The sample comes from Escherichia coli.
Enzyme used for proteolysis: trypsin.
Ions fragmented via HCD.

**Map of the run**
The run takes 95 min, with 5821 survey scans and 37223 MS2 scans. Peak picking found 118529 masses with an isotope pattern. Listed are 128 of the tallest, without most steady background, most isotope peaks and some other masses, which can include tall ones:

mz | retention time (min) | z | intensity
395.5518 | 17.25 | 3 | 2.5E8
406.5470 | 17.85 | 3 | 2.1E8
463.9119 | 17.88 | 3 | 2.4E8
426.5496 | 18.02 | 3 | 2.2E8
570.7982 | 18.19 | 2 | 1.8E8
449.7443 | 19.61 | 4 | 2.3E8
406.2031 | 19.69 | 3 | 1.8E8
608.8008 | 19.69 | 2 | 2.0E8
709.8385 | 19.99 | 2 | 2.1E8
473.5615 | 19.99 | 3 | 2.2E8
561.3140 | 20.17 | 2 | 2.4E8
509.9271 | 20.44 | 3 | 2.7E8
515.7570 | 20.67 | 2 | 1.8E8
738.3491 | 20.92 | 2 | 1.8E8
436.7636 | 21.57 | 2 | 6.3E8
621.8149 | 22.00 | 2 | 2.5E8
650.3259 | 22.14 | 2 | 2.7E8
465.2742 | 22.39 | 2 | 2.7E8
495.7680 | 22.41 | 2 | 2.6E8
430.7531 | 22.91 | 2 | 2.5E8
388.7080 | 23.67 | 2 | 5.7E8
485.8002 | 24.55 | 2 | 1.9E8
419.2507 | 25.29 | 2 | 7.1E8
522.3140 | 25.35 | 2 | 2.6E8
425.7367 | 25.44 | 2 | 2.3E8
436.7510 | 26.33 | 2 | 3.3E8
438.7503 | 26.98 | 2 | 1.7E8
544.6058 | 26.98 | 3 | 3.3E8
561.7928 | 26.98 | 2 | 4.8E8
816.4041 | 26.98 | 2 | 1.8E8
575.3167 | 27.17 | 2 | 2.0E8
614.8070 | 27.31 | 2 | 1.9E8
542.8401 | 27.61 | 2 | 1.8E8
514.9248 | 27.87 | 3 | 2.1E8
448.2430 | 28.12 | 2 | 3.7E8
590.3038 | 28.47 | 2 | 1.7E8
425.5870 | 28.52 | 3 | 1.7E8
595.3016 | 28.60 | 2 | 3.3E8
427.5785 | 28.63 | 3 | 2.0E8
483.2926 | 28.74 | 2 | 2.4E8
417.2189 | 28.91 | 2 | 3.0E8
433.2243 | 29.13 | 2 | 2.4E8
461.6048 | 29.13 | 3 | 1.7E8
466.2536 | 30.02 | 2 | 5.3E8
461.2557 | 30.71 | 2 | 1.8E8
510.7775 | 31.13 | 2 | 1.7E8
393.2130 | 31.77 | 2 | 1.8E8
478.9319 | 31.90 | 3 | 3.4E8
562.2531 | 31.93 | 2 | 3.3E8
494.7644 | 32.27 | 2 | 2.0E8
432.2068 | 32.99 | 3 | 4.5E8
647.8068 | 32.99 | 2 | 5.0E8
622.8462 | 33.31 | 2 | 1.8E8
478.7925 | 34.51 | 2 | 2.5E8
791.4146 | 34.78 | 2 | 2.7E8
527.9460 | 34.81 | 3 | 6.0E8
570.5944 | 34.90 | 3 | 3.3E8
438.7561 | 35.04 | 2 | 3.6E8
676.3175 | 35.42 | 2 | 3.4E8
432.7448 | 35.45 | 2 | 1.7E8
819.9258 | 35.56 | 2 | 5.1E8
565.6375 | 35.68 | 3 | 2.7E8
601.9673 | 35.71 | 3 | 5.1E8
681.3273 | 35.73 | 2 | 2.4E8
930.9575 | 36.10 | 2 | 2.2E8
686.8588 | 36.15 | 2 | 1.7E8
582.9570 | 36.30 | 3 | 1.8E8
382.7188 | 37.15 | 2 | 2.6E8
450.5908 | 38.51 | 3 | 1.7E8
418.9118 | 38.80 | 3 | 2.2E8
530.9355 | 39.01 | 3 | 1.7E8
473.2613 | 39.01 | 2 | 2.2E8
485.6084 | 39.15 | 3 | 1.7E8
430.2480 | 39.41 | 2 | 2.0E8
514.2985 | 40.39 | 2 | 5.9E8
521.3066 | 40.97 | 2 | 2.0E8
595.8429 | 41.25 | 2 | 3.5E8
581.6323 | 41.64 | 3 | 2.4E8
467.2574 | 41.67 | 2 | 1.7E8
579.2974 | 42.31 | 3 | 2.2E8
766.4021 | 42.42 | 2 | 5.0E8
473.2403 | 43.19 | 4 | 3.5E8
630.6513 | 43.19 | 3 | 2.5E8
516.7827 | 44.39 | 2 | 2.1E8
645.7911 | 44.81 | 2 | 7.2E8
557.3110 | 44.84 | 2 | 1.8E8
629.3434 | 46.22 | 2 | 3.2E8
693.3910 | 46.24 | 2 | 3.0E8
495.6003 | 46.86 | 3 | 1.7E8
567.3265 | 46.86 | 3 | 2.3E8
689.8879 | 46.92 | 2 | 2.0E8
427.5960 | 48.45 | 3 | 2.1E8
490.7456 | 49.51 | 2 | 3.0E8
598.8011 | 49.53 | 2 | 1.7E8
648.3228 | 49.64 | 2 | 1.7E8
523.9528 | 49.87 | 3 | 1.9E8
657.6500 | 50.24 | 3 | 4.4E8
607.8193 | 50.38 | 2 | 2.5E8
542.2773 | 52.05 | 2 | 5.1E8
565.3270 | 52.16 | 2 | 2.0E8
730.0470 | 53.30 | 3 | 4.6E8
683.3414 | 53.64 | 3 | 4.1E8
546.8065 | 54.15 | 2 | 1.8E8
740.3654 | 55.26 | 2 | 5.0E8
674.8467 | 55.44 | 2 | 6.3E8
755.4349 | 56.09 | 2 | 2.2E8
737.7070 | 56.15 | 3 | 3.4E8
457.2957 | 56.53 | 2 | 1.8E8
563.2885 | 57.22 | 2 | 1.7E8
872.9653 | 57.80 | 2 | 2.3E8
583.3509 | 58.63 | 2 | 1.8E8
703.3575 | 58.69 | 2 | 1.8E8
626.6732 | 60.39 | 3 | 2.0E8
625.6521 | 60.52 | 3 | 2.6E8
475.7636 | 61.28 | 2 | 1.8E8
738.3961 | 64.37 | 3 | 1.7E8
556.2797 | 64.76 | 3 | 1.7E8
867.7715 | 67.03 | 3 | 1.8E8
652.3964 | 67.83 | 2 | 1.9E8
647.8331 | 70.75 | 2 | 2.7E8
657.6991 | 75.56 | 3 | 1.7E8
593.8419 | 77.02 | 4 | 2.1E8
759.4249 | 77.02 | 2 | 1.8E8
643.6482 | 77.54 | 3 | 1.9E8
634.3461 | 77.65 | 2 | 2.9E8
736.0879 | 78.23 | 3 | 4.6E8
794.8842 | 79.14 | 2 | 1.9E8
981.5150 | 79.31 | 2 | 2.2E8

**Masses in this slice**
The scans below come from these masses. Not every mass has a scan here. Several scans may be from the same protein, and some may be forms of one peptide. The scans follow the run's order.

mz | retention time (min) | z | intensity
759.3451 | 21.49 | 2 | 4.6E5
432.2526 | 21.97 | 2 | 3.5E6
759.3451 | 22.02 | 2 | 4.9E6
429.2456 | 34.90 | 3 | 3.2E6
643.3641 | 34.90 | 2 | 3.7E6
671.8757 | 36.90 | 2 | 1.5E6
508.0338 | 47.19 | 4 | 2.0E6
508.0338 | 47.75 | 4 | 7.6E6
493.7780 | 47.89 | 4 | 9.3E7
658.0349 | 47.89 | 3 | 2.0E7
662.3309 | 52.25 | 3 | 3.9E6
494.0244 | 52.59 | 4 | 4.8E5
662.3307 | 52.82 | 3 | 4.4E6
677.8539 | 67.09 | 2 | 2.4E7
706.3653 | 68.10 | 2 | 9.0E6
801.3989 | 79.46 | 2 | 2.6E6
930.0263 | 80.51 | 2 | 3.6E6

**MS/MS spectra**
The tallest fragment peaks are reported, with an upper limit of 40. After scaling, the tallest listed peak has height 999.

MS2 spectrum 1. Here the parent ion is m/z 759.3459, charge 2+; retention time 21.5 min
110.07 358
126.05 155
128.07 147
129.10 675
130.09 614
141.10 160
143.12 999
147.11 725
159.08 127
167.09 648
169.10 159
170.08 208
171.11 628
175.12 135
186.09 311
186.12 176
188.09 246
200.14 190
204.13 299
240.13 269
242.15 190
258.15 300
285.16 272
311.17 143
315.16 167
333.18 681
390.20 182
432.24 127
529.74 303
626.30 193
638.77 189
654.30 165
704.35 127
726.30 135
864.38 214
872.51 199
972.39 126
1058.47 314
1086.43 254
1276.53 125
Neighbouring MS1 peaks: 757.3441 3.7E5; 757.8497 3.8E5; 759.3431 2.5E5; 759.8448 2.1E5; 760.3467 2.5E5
Annotation: 147.11 y1 | 333.18 y3 | 432.24 y4 | 704.35 y7 | 864.38 y8 | 1058.47 y9 | 529.74 y9++ | 1276.53 y11 | 638.77 y11++ | 171.11 b2 | 242.15 b3 | 654.30 b6 | 972.39 b9 | 1086.43 b10 | 129.10 y1-H2O | 130.09 y1-NH3 | 258.15 y2-H2O | 315.16 y3-H2O | 311.17 b4-H2O | 143.12 a2 | 626.30 a6 | 159.08 internal AS | 186.09 internal AN | 285.16 internal ANV | 110.07 imm(H)
Proposed sequence: GIASMH[Carbamidomethyl]C[Carbamidomethyl]SANVGEK (0.75) / anything else (0.25)

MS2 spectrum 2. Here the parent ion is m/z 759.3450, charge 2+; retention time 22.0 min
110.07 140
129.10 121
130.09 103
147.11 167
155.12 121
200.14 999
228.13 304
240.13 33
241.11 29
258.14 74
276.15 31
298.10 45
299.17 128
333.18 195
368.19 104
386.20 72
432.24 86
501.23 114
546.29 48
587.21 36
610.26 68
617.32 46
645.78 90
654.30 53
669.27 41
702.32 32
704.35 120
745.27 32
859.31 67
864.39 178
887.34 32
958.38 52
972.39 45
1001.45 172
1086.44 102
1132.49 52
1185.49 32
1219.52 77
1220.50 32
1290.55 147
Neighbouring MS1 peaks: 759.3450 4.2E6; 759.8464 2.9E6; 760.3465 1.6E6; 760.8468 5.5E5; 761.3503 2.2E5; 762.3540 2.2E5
Annotation: 147.11 y1 | 276.15 y2 | 333.18 y3 | 432.24 y4 | 546.29 y5 | 617.32 y6 | 704.35 y7 | 864.39 y8 | 1001.45 y9 | 501.23 y9++ | 1132.49 y10 | 1219.52 y11 | 610.26 y11++ | 1290.55 y12 | 645.78 y12++ | 702.32 y13++ | 228.13 b2 | 299.17 b3 | 386.20 b4 | 654.30 b6 | 972.39 b9 | 1086.44 b10 | 129.10 y1-H2O | 130.09 y1-NH3 | 258.14 y2-H2O | 368.19 b4-H2O | 200.14 a2 | 298.10 internal HC[Carbamidomethyl] | 110.07 imm(H)
Proposed sequence: [Carbamidomethyl]-GIASMHC[Carbamidomethyl]SANVGEK (0.80) / anything else (0.20)

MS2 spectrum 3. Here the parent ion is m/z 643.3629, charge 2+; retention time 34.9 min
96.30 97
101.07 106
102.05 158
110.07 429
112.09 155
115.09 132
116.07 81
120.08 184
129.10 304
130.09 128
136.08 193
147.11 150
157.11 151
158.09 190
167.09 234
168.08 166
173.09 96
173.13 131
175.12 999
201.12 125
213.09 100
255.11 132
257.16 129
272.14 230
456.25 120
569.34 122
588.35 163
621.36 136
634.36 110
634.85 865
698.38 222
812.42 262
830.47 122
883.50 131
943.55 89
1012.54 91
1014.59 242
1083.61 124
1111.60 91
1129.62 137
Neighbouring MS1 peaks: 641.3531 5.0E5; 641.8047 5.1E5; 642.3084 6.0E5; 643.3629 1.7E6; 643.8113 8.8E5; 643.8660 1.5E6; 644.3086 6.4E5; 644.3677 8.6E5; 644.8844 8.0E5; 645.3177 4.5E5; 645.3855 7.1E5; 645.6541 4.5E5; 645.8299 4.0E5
Annotation: 175.12 y1 | 588.35 y5 | 830.47 y7 | 943.55 y8 | 1014.59 y9 | 1129.62 y10 | 272.14 b2 | 456.25 b4 | 569.34 b5 | 698.38 b6 | 812.42 b7 | 1012.54 b9 | 1111.60 b10 | 157.11 y1-H2O | 158.09 y1-NH3 | 257.16 y2-NH3 | 255.11 b2-NH3 | 1083.61 a10 | 634.36 prec-H2O++ | 634.85 prec-NH3++ | 173.13 internal VT-CO | 201.12 internal VT | 102.05 imm(E) | 112.09 imm(R-NH3)
Proposed sequence: RDALLENVTVR (0.99)

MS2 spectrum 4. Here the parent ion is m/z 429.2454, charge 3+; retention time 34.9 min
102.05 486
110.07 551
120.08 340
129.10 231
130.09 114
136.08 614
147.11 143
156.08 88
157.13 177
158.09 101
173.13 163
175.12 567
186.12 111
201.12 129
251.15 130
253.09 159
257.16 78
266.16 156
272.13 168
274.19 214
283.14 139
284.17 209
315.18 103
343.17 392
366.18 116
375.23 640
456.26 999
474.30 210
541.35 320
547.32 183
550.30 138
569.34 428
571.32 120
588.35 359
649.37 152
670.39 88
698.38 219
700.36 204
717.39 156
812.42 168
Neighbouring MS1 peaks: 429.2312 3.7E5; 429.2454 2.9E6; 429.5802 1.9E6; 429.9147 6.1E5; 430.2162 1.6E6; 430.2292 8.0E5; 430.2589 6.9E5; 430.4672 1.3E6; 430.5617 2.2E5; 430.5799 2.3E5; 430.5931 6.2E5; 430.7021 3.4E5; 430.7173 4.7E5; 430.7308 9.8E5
Same neutral mass as scan 3, at another charge and at about the same time. Shared peaks include scan 3's b2, b4, b5, b6, b7, y1 and y5.
Annotation: 175.12 y1 | 274.19 y2 | 375.23 y3 | 474.30 y4 | 588.35 y5 | 717.39 y6 | 272.13 b2 | 343.17 b3 | 456.26 b4 | 569.34 b5 | 698.38 b6 | 812.42 b7 | 158.09 y1-NH3 | 257.16 y2-NH3 | 571.32 y5-NH3 | 700.36 y6-NH3 | 315.18 a3 | 541.35 a5 | 670.39 a6 | 173.13 internal VT-CO | 201.12 internal VT | 102.05 imm(E)
Proposed sequence: RDALLENVTVR (0.99)

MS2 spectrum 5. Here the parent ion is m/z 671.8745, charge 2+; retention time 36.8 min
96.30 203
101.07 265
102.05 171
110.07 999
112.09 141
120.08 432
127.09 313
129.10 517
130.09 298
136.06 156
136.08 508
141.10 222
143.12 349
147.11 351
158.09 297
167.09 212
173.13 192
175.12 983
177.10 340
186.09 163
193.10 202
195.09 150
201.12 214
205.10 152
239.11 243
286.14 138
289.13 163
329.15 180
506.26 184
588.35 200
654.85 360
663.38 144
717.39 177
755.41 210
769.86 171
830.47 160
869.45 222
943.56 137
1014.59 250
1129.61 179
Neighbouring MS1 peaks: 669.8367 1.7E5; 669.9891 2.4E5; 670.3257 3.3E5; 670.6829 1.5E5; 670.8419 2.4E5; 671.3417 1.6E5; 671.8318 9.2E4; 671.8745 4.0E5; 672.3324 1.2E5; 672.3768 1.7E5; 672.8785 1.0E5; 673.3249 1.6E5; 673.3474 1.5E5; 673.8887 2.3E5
Against scan 4, the neutral mass is about 57.02 Da heavier. Recurring here: scan 4's y1, y5 and y6. Shifted by that mass: that scan's b2 to 329.15, b6 to 755.41, b7 to 869.45.
Annotation: 175.12 y1 | 588.35 y5 | 717.39 y6 | 830.47 y7 | 943.56 y8 | 1014.59 y9 | 1129.61 y10 | 329.15 b2 | 755.41 b6 | 869.45 b7 | 158.09 y1-NH3 | 102.05 imm(E) | 112.09 imm(R-NH3)
Proposed sequence: [Carbamidomethyl]-RDALLENVTVR (0.85) / anything else (0.15)

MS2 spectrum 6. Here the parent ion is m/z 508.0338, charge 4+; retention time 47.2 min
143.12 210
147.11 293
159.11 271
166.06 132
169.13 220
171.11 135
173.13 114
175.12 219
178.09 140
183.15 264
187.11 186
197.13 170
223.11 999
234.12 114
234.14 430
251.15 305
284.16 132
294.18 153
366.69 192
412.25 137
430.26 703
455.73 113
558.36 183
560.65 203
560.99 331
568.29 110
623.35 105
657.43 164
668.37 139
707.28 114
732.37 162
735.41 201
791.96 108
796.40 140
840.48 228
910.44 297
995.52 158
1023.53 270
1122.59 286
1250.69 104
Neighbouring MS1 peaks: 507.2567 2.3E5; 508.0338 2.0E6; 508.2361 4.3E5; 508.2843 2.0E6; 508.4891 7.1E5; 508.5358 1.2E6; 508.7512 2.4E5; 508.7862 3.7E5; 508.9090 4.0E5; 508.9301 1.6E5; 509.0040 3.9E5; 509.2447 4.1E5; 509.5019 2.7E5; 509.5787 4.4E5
Annotation: 147.11 y1 | 234.14 y2 | 430.26 y4 | 558.36 y5 | 657.43 y6 | 735.41 y12++ | 791.96 y13++ | 840.48 y14++ | 560.65 y14+++ | 187.11 b2 | 412.25 y4-H2O | 159.11 a2 | 284.16 internal PVS | 568.29 internal PIYH[Carbamidomethyl] | 796.40 internal PIYH[Carbamidomethyl]ID | 560.99 y14+++ isotope
Proposed sequence: VSYPIYH[Carbamidomethyl]IDNIVKPVSK (0.60) / VSYPIYHID[Carbamidomethyl]NIVKPVSK (0.10) / anything else (0.30)

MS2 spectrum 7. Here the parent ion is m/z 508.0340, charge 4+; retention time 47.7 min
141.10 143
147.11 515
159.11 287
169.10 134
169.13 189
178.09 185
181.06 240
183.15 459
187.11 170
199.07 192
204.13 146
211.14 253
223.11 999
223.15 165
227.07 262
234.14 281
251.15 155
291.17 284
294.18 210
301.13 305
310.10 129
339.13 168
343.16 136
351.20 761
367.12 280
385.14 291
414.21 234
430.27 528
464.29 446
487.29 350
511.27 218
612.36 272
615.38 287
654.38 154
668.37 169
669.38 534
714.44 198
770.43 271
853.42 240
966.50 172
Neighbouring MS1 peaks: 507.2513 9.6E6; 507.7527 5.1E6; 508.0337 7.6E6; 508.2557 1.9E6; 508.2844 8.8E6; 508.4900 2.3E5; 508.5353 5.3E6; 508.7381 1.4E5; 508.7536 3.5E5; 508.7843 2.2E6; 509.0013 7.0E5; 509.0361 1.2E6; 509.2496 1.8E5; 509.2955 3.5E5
Annotation: 147.11 y1 | 234.14 y2 | 430.27 y4 | 615.38 y5 | 714.44 y6 | 187.11 b2 | 169.10 b2-H2O | 159.11 a2 | 343.16 internal IDN | 414.21 internal IYH | 511.27 internal PIYH
Proposed sequence: VSYPIYHIDNIVK[Carbamidomethyl]PVSK (0.30) / VSYPIYHIDNIVKPVSK[Carbamidomethyl] (0.05) / anything else (0.65)

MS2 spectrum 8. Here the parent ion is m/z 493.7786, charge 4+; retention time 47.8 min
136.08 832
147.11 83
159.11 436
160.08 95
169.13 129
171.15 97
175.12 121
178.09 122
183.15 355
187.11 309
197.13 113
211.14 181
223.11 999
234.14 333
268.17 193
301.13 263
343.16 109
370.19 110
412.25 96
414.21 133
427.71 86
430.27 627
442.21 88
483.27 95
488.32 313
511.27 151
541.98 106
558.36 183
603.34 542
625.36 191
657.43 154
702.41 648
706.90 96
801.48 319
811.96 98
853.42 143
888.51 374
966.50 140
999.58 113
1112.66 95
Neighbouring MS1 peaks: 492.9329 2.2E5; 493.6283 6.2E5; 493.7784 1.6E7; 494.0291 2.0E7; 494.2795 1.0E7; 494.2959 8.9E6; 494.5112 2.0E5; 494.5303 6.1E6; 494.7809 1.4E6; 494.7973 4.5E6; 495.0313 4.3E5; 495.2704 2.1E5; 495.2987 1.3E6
Annotation: 147.11 y1 | 234.14 y2 | 430.27 y4 | 558.36 y5 | 657.43 y6 | 999.58 y9 | 1112.66 y10 | 625.36 y11++ | 706.90 y12++ | 811.96 y14++ | 187.11 b2 | 412.25 y4-H2O | 159.11 a2 | 343.16 internal IDN | 414.21 internal IYH | 511.27 internal PIYH | 136.08 imm(Y)
Proposed sequence: VSYPIYHIDNIVKPVSK (0.99)

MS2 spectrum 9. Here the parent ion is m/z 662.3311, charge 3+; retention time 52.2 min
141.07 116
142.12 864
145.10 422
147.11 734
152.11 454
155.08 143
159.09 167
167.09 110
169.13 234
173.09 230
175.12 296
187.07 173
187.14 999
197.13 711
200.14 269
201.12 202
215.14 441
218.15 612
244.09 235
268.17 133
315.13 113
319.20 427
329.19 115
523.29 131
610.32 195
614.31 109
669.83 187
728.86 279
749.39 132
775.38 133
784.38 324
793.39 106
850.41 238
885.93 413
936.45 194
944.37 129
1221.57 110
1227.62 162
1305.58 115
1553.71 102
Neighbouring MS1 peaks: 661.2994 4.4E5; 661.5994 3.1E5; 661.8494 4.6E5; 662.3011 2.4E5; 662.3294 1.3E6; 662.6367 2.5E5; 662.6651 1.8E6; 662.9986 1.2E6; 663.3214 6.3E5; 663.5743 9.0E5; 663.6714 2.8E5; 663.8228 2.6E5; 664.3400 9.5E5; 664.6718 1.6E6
Annotation: 147.11 y1 | 218.15 y2 | 319.20 y3 | 523.29 y5 | 610.32 y6 | 1227.62 y10 | 614.31 y10++ | 728.86 y12++ | 850.41 y14++ | 885.93 y15++ | 936.45 y16++ | 215.14 b2 | 200.14 y2-H2O | 201.12 y2-NH3 | 669.83 y11-NH3++ | 784.38 y13-NH3++ | 197.13 b2-H2O | 268.17 b3-H2O | 187.14 a2 | 145.10 internal TA-CO | 155.08 internal TA-H2O | 173.09 internal TA | 187.07 internal AD | 244.09 internal DQ | 315.13 internal ADQ
Proposed sequence: LTADQTQYH[Carbamidomethyl]FLSGFTAK (0.70) / anything else (0.30)

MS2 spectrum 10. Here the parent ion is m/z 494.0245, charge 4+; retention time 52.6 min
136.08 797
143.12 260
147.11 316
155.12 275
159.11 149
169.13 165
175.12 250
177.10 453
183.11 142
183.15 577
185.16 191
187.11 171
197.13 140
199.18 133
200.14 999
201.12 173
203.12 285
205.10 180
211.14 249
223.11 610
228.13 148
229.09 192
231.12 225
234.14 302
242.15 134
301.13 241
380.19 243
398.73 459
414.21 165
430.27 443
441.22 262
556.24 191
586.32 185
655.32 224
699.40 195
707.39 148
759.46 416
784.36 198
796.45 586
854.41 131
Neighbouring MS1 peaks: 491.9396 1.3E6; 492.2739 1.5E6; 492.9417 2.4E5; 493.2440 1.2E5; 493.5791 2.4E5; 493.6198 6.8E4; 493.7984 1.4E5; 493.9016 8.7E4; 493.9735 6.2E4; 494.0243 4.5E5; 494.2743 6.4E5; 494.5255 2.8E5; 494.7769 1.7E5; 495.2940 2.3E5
Compared with scan 8, this peptide measures about 0.98 Da heavier. Recurring here: scan 8's b2, y1, y2 and y4. Moved by the same mass, divided by the ion's charge: scan 8's y12++ to 707.39.
Annotation: 147.11 y1 | 234.14 y2 | 430.27 y4 | 707.39 y12++ | 187.11 b2 | 159.11 a2 | 414.21 internal IYH | 136.08 imm(Y)
Proposed sequence: VSYPIYHIDN[Deamidated]IVKPVSK (0.60) / anything else (0.40)

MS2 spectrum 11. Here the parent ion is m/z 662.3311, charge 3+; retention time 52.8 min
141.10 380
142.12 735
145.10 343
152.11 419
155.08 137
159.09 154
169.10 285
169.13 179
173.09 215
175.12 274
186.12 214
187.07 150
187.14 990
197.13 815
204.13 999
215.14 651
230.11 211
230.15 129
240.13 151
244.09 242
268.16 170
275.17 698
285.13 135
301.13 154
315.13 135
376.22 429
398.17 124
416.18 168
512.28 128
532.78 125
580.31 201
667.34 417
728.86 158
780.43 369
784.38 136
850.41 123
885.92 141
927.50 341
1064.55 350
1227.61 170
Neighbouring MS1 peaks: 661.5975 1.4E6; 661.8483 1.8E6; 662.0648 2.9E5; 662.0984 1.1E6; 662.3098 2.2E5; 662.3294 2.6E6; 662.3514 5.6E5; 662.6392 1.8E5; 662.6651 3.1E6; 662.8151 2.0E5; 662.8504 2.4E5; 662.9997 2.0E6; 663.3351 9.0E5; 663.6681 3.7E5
Annotation: no assignments
Proposed sequence: no peptide assigned

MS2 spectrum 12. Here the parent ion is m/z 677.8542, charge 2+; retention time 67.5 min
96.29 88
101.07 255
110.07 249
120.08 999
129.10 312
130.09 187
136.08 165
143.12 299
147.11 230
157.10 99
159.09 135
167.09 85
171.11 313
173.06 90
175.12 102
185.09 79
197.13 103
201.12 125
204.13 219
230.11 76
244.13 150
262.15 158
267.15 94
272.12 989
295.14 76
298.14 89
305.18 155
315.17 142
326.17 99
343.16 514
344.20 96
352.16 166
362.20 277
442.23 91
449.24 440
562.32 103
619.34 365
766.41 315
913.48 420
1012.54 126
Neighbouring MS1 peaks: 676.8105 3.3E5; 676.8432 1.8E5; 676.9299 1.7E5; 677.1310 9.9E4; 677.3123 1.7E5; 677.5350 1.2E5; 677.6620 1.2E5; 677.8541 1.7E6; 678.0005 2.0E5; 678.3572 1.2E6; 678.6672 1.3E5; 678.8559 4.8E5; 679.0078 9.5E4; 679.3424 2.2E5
Annotation: 147.11 y1 | 204.13 y2 | 305.18 y3 | 362.20 y4 | 449.24 y5 | 562.32 y6 | 619.34 y7 | 766.41 y8 | 913.48 y9 | 1012.54 y10 | 173.06 b2 | 272.12 b3 | 343.16 b4 | 442.23 b5 | 129.10 y1-H2O | 130.09 y1-NH3 | 244.13 a3 | 315.17 a4 | 143.12 internal VA-CO | 171.11 internal VA | 201.12 internal LS | 267.15 internal FF-CO | 295.14 internal FF | 352.16 internal FFG | 120.08 imm(F)
Proposed sequence: GDVAVFFGLSGTGK (0.99)

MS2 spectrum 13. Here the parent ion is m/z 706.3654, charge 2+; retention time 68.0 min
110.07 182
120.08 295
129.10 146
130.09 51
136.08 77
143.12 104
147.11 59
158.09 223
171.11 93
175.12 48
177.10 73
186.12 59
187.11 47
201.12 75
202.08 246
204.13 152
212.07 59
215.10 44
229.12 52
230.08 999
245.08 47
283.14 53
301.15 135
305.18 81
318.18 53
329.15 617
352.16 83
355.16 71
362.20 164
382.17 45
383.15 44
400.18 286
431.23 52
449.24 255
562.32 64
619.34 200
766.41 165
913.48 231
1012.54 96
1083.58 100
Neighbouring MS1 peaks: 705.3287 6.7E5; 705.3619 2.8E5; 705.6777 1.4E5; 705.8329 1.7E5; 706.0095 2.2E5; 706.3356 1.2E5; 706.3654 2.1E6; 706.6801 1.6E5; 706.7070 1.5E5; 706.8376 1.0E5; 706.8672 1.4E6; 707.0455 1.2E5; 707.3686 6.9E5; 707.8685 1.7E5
Compared with scan 12, the neutral mass is about 57.02 Da heavier. The peaks in common include that scan's y3, y4, y5, y6, y7, y8, y9 and y10. Shifted by that mass: scan 12's b2 to 230.08, b3 to 329.15, b4 to 400.18.
Annotation: 147.11 y1 | 204.13 y2 | 305.18 y3 | 362.20 y4 | 449.24 y5 | 562.32 y6 | 619.34 y7 | 766.41 y8 | 913.48 y9 | 1012.54 y10 | 1083.58 y11 | 230.08 b2 | 329.15 b3 | 400.18 b4 | 129.10 y1-H2O | 130.09 y1-NH3 | 186.12 y2-H2O | 187.11 y2-NH3 | 431.23 y5-H2O | 212.07 b2-H2O | 382.17 b4-H2O | 202.08 a2 | 301.15 a3 | 143.12 internal VA-CO | 171.11 internal VA | 201.12 internal LS | 215.10 internal DV | 318.18 internal AVF | 352.16 internal FFG | 120.08 imm(F)
Proposed sequence: [Carbamidomethyl]-GDVAVFFGLSGTGK (0.65) / GD[Carbamidomethyl]VAVFFGLSGTGK (0.05) / anything else (0.30)

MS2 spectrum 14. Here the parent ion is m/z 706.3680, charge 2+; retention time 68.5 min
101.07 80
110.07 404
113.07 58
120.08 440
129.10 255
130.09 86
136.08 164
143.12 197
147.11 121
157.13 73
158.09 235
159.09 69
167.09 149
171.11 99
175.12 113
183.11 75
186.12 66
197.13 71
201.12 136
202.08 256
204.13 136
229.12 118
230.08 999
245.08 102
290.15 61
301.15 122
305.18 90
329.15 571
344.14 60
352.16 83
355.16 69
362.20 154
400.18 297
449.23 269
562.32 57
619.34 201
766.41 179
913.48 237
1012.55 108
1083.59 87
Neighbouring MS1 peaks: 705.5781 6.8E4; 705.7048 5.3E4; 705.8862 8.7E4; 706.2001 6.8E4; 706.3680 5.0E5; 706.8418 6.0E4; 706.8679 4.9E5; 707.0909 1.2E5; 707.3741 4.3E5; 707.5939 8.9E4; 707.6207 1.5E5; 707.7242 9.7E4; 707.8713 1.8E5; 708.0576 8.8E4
Relative to scan 12, the neutral mass is about 57.03 Da heavier. Shared peaks include that scan's y3, y4, y5, y6, y7, y8, y9 and y10. Moved by the same mass: that scan's b2 to 230.08, b3 to 329.15, b4 to 400.18.
Annotation: 147.11 y1 | 204.13 y2 | 305.18 y3 | 362.20 y4 | 449.23 y5 | 562.32 y6 | 619.34 y7 | 766.41 y8 | 913.48 y9 | 1012.55 y10 | 1083.59 y11 | 230.08 b2 | 329.15 b3 | 400.18 b4 | 129.10 y1-H2O | 130.09 y1-NH3 | 186.12 y2-H2O | 202.08 a2 | 301.15 a3 | 143.12 internal VA-CO | 171.11 internal VA | 183.11 internal LS-H2O | 201.12 internal LS | 352.16 internal FFG | 120.08 imm(F)
Proposed sequence: [Carbamidomethyl]-GDVAVFFGLSGTGK (0.70) / anything else (0.30)

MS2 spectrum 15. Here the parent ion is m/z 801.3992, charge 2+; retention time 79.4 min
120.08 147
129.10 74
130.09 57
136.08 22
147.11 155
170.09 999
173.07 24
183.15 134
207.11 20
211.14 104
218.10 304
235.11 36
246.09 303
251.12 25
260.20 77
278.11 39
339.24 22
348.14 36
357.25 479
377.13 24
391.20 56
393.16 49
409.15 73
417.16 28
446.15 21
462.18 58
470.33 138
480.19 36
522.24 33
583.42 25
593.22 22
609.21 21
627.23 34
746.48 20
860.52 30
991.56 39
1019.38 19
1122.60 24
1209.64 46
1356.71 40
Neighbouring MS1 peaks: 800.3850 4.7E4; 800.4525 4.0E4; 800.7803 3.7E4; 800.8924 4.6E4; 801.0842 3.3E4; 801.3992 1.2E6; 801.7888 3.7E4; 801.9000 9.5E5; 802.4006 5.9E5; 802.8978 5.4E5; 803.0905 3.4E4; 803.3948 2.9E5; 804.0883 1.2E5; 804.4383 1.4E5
Annotation: 147.11 y1 | 260.20 y2 | 357.25 y3 | 470.33 y4 | 583.42 y5 | 746.48 y6 | 860.52 y7 | 991.56 y8 | 1122.60 y9 | 1209.64 y10 | 1356.71 y11 | 246.09 b2 | 393.16 b3 | 480.19 b4 | 1019.38 b8 | 129.10 y1-H2O | 130.09 y1-NH3 | 339.24 y3-H2O | 462.18 b4-H2O | 593.22 b5-H2O | 218.10 a2 | 183.15 internal LP-CO | 207.11 internal FS-CO | 211.14 internal LP | 235.11 internal FS | 278.11 internal NY | 377.13 internal MMN | 391.20 internal NYL | 409.15 internal MNY | 522.24 internal MNYL | 120.08 imm(F) | 136.08 imm(Y)
Proposed sequence: [Carbamidomethyl]-GMFSMMNYLLPLK (0.70) / anything else (0.30)

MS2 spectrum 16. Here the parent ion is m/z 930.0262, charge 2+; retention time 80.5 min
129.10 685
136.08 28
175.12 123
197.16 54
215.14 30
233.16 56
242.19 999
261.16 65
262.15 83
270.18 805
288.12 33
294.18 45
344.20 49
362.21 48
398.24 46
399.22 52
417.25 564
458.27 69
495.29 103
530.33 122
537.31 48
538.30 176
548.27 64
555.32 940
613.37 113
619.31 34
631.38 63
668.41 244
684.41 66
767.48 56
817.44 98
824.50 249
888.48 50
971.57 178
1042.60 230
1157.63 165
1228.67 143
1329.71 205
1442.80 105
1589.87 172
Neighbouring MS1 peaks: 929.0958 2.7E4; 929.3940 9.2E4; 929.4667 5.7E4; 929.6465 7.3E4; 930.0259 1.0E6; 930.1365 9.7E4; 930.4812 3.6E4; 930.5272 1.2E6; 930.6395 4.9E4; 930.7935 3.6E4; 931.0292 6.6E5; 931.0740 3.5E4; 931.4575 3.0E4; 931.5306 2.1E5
Annotation: 175.12 y1 | 262.15 y2 | 458.27 y4 | 555.32 y5 | 668.41 y6 | 767.48 y7 | 824.50 y8 | 971.57 y9 | 1042.60 y10 | 1157.63 y11 | 1228.67 y12 | 1329.71 y13 | 1442.80 y14 | 1589.87 y15 | 270.18 b2 | 417.25 b3 | 530.33 b4 | 631.38 b5 | 817.44 b7 | 888.48 b8 | 537.31 y5-H2O | 538.30 y5-NH3 | 613.37 b5-H2O | 684.41 b6-H2O | 129.10 a1 | 242.19 a2 | 215.14 internal LT | 233.16 internal IF-CO | 261.16 internal IF | 288.12 internal TAD | 294.18 internal PPV | 344.20 internal FLT-H2O | 362.21 internal FLT
Proposed sequence: [Carbamidomethyl]-VIFLTADAFGVLPPVSR (0.75) / anything else (0.25)

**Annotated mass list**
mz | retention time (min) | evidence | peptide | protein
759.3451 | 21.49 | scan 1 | GIASMH[Carbamidomethyl]C[Carbamidomethyl]SANVGEK (uncertain) | pckA, if the peptide is right
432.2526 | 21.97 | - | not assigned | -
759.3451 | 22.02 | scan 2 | [Carbamidomethyl]-GIASMHC[Carbamidomethyl]SANVGEK (uncertain) | pckA, if the peptide is right
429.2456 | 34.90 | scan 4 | RDALLENVTVR | pckA
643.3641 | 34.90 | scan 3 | RDALLENVTVR | pckA
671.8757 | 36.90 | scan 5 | [Carbamidomethyl]-RDALLENVTVR | pckA
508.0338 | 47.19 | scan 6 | VSYPIYH[Carbamidomethyl]IDNIVKPVSK (uncertain) | pckA, if the peptide is right
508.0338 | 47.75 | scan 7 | VSYPIYHIDNIVK[Carbamidomethyl]PVSK (only a guess) | pckA, if the peptide is right
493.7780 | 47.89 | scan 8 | VSYPIYHIDNIVKPVSK | pckA
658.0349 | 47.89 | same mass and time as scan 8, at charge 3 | VSYPIYHIDNIVKPVSK | pckA
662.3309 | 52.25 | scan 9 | LTADQTQYH[Carbamidomethyl]FLSGFTAK (uncertain) | pckA, if the peptide is right
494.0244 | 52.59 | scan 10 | VSYPIYHIDN[Deamidated]IVKPVSK (uncertain) | pckA, if the peptide is right
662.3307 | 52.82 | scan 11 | not assigned | -
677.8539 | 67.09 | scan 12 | GDVAVFFGLSGTGK | pckA
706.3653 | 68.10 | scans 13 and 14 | [Carbamidomethyl]-GDVAVFFGLSGTGK (uncertain) | pckA, if the peptide is right
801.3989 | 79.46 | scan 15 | [Carbamidomethyl]-GMFSMMNYLLPLK (uncertain) | pckA, if the peptide is right
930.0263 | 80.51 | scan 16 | [Carbamidomethyl]-VIFLTADAFGVLPPVSR (uncertain) | pckA, if the peptide is right

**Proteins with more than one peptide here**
- Scans 3, 4, 5, 8 and 12: 3 peptides of Phosphoenolpyruvate carboxykinase (ATP) (pckA, P22259). These scans cover residues 241-254, 306-316 and 334-350 of its 540 residues. Scans 1, 2, 6, 7, 9, 10, 13, 14, 15 and 16 may belong here too.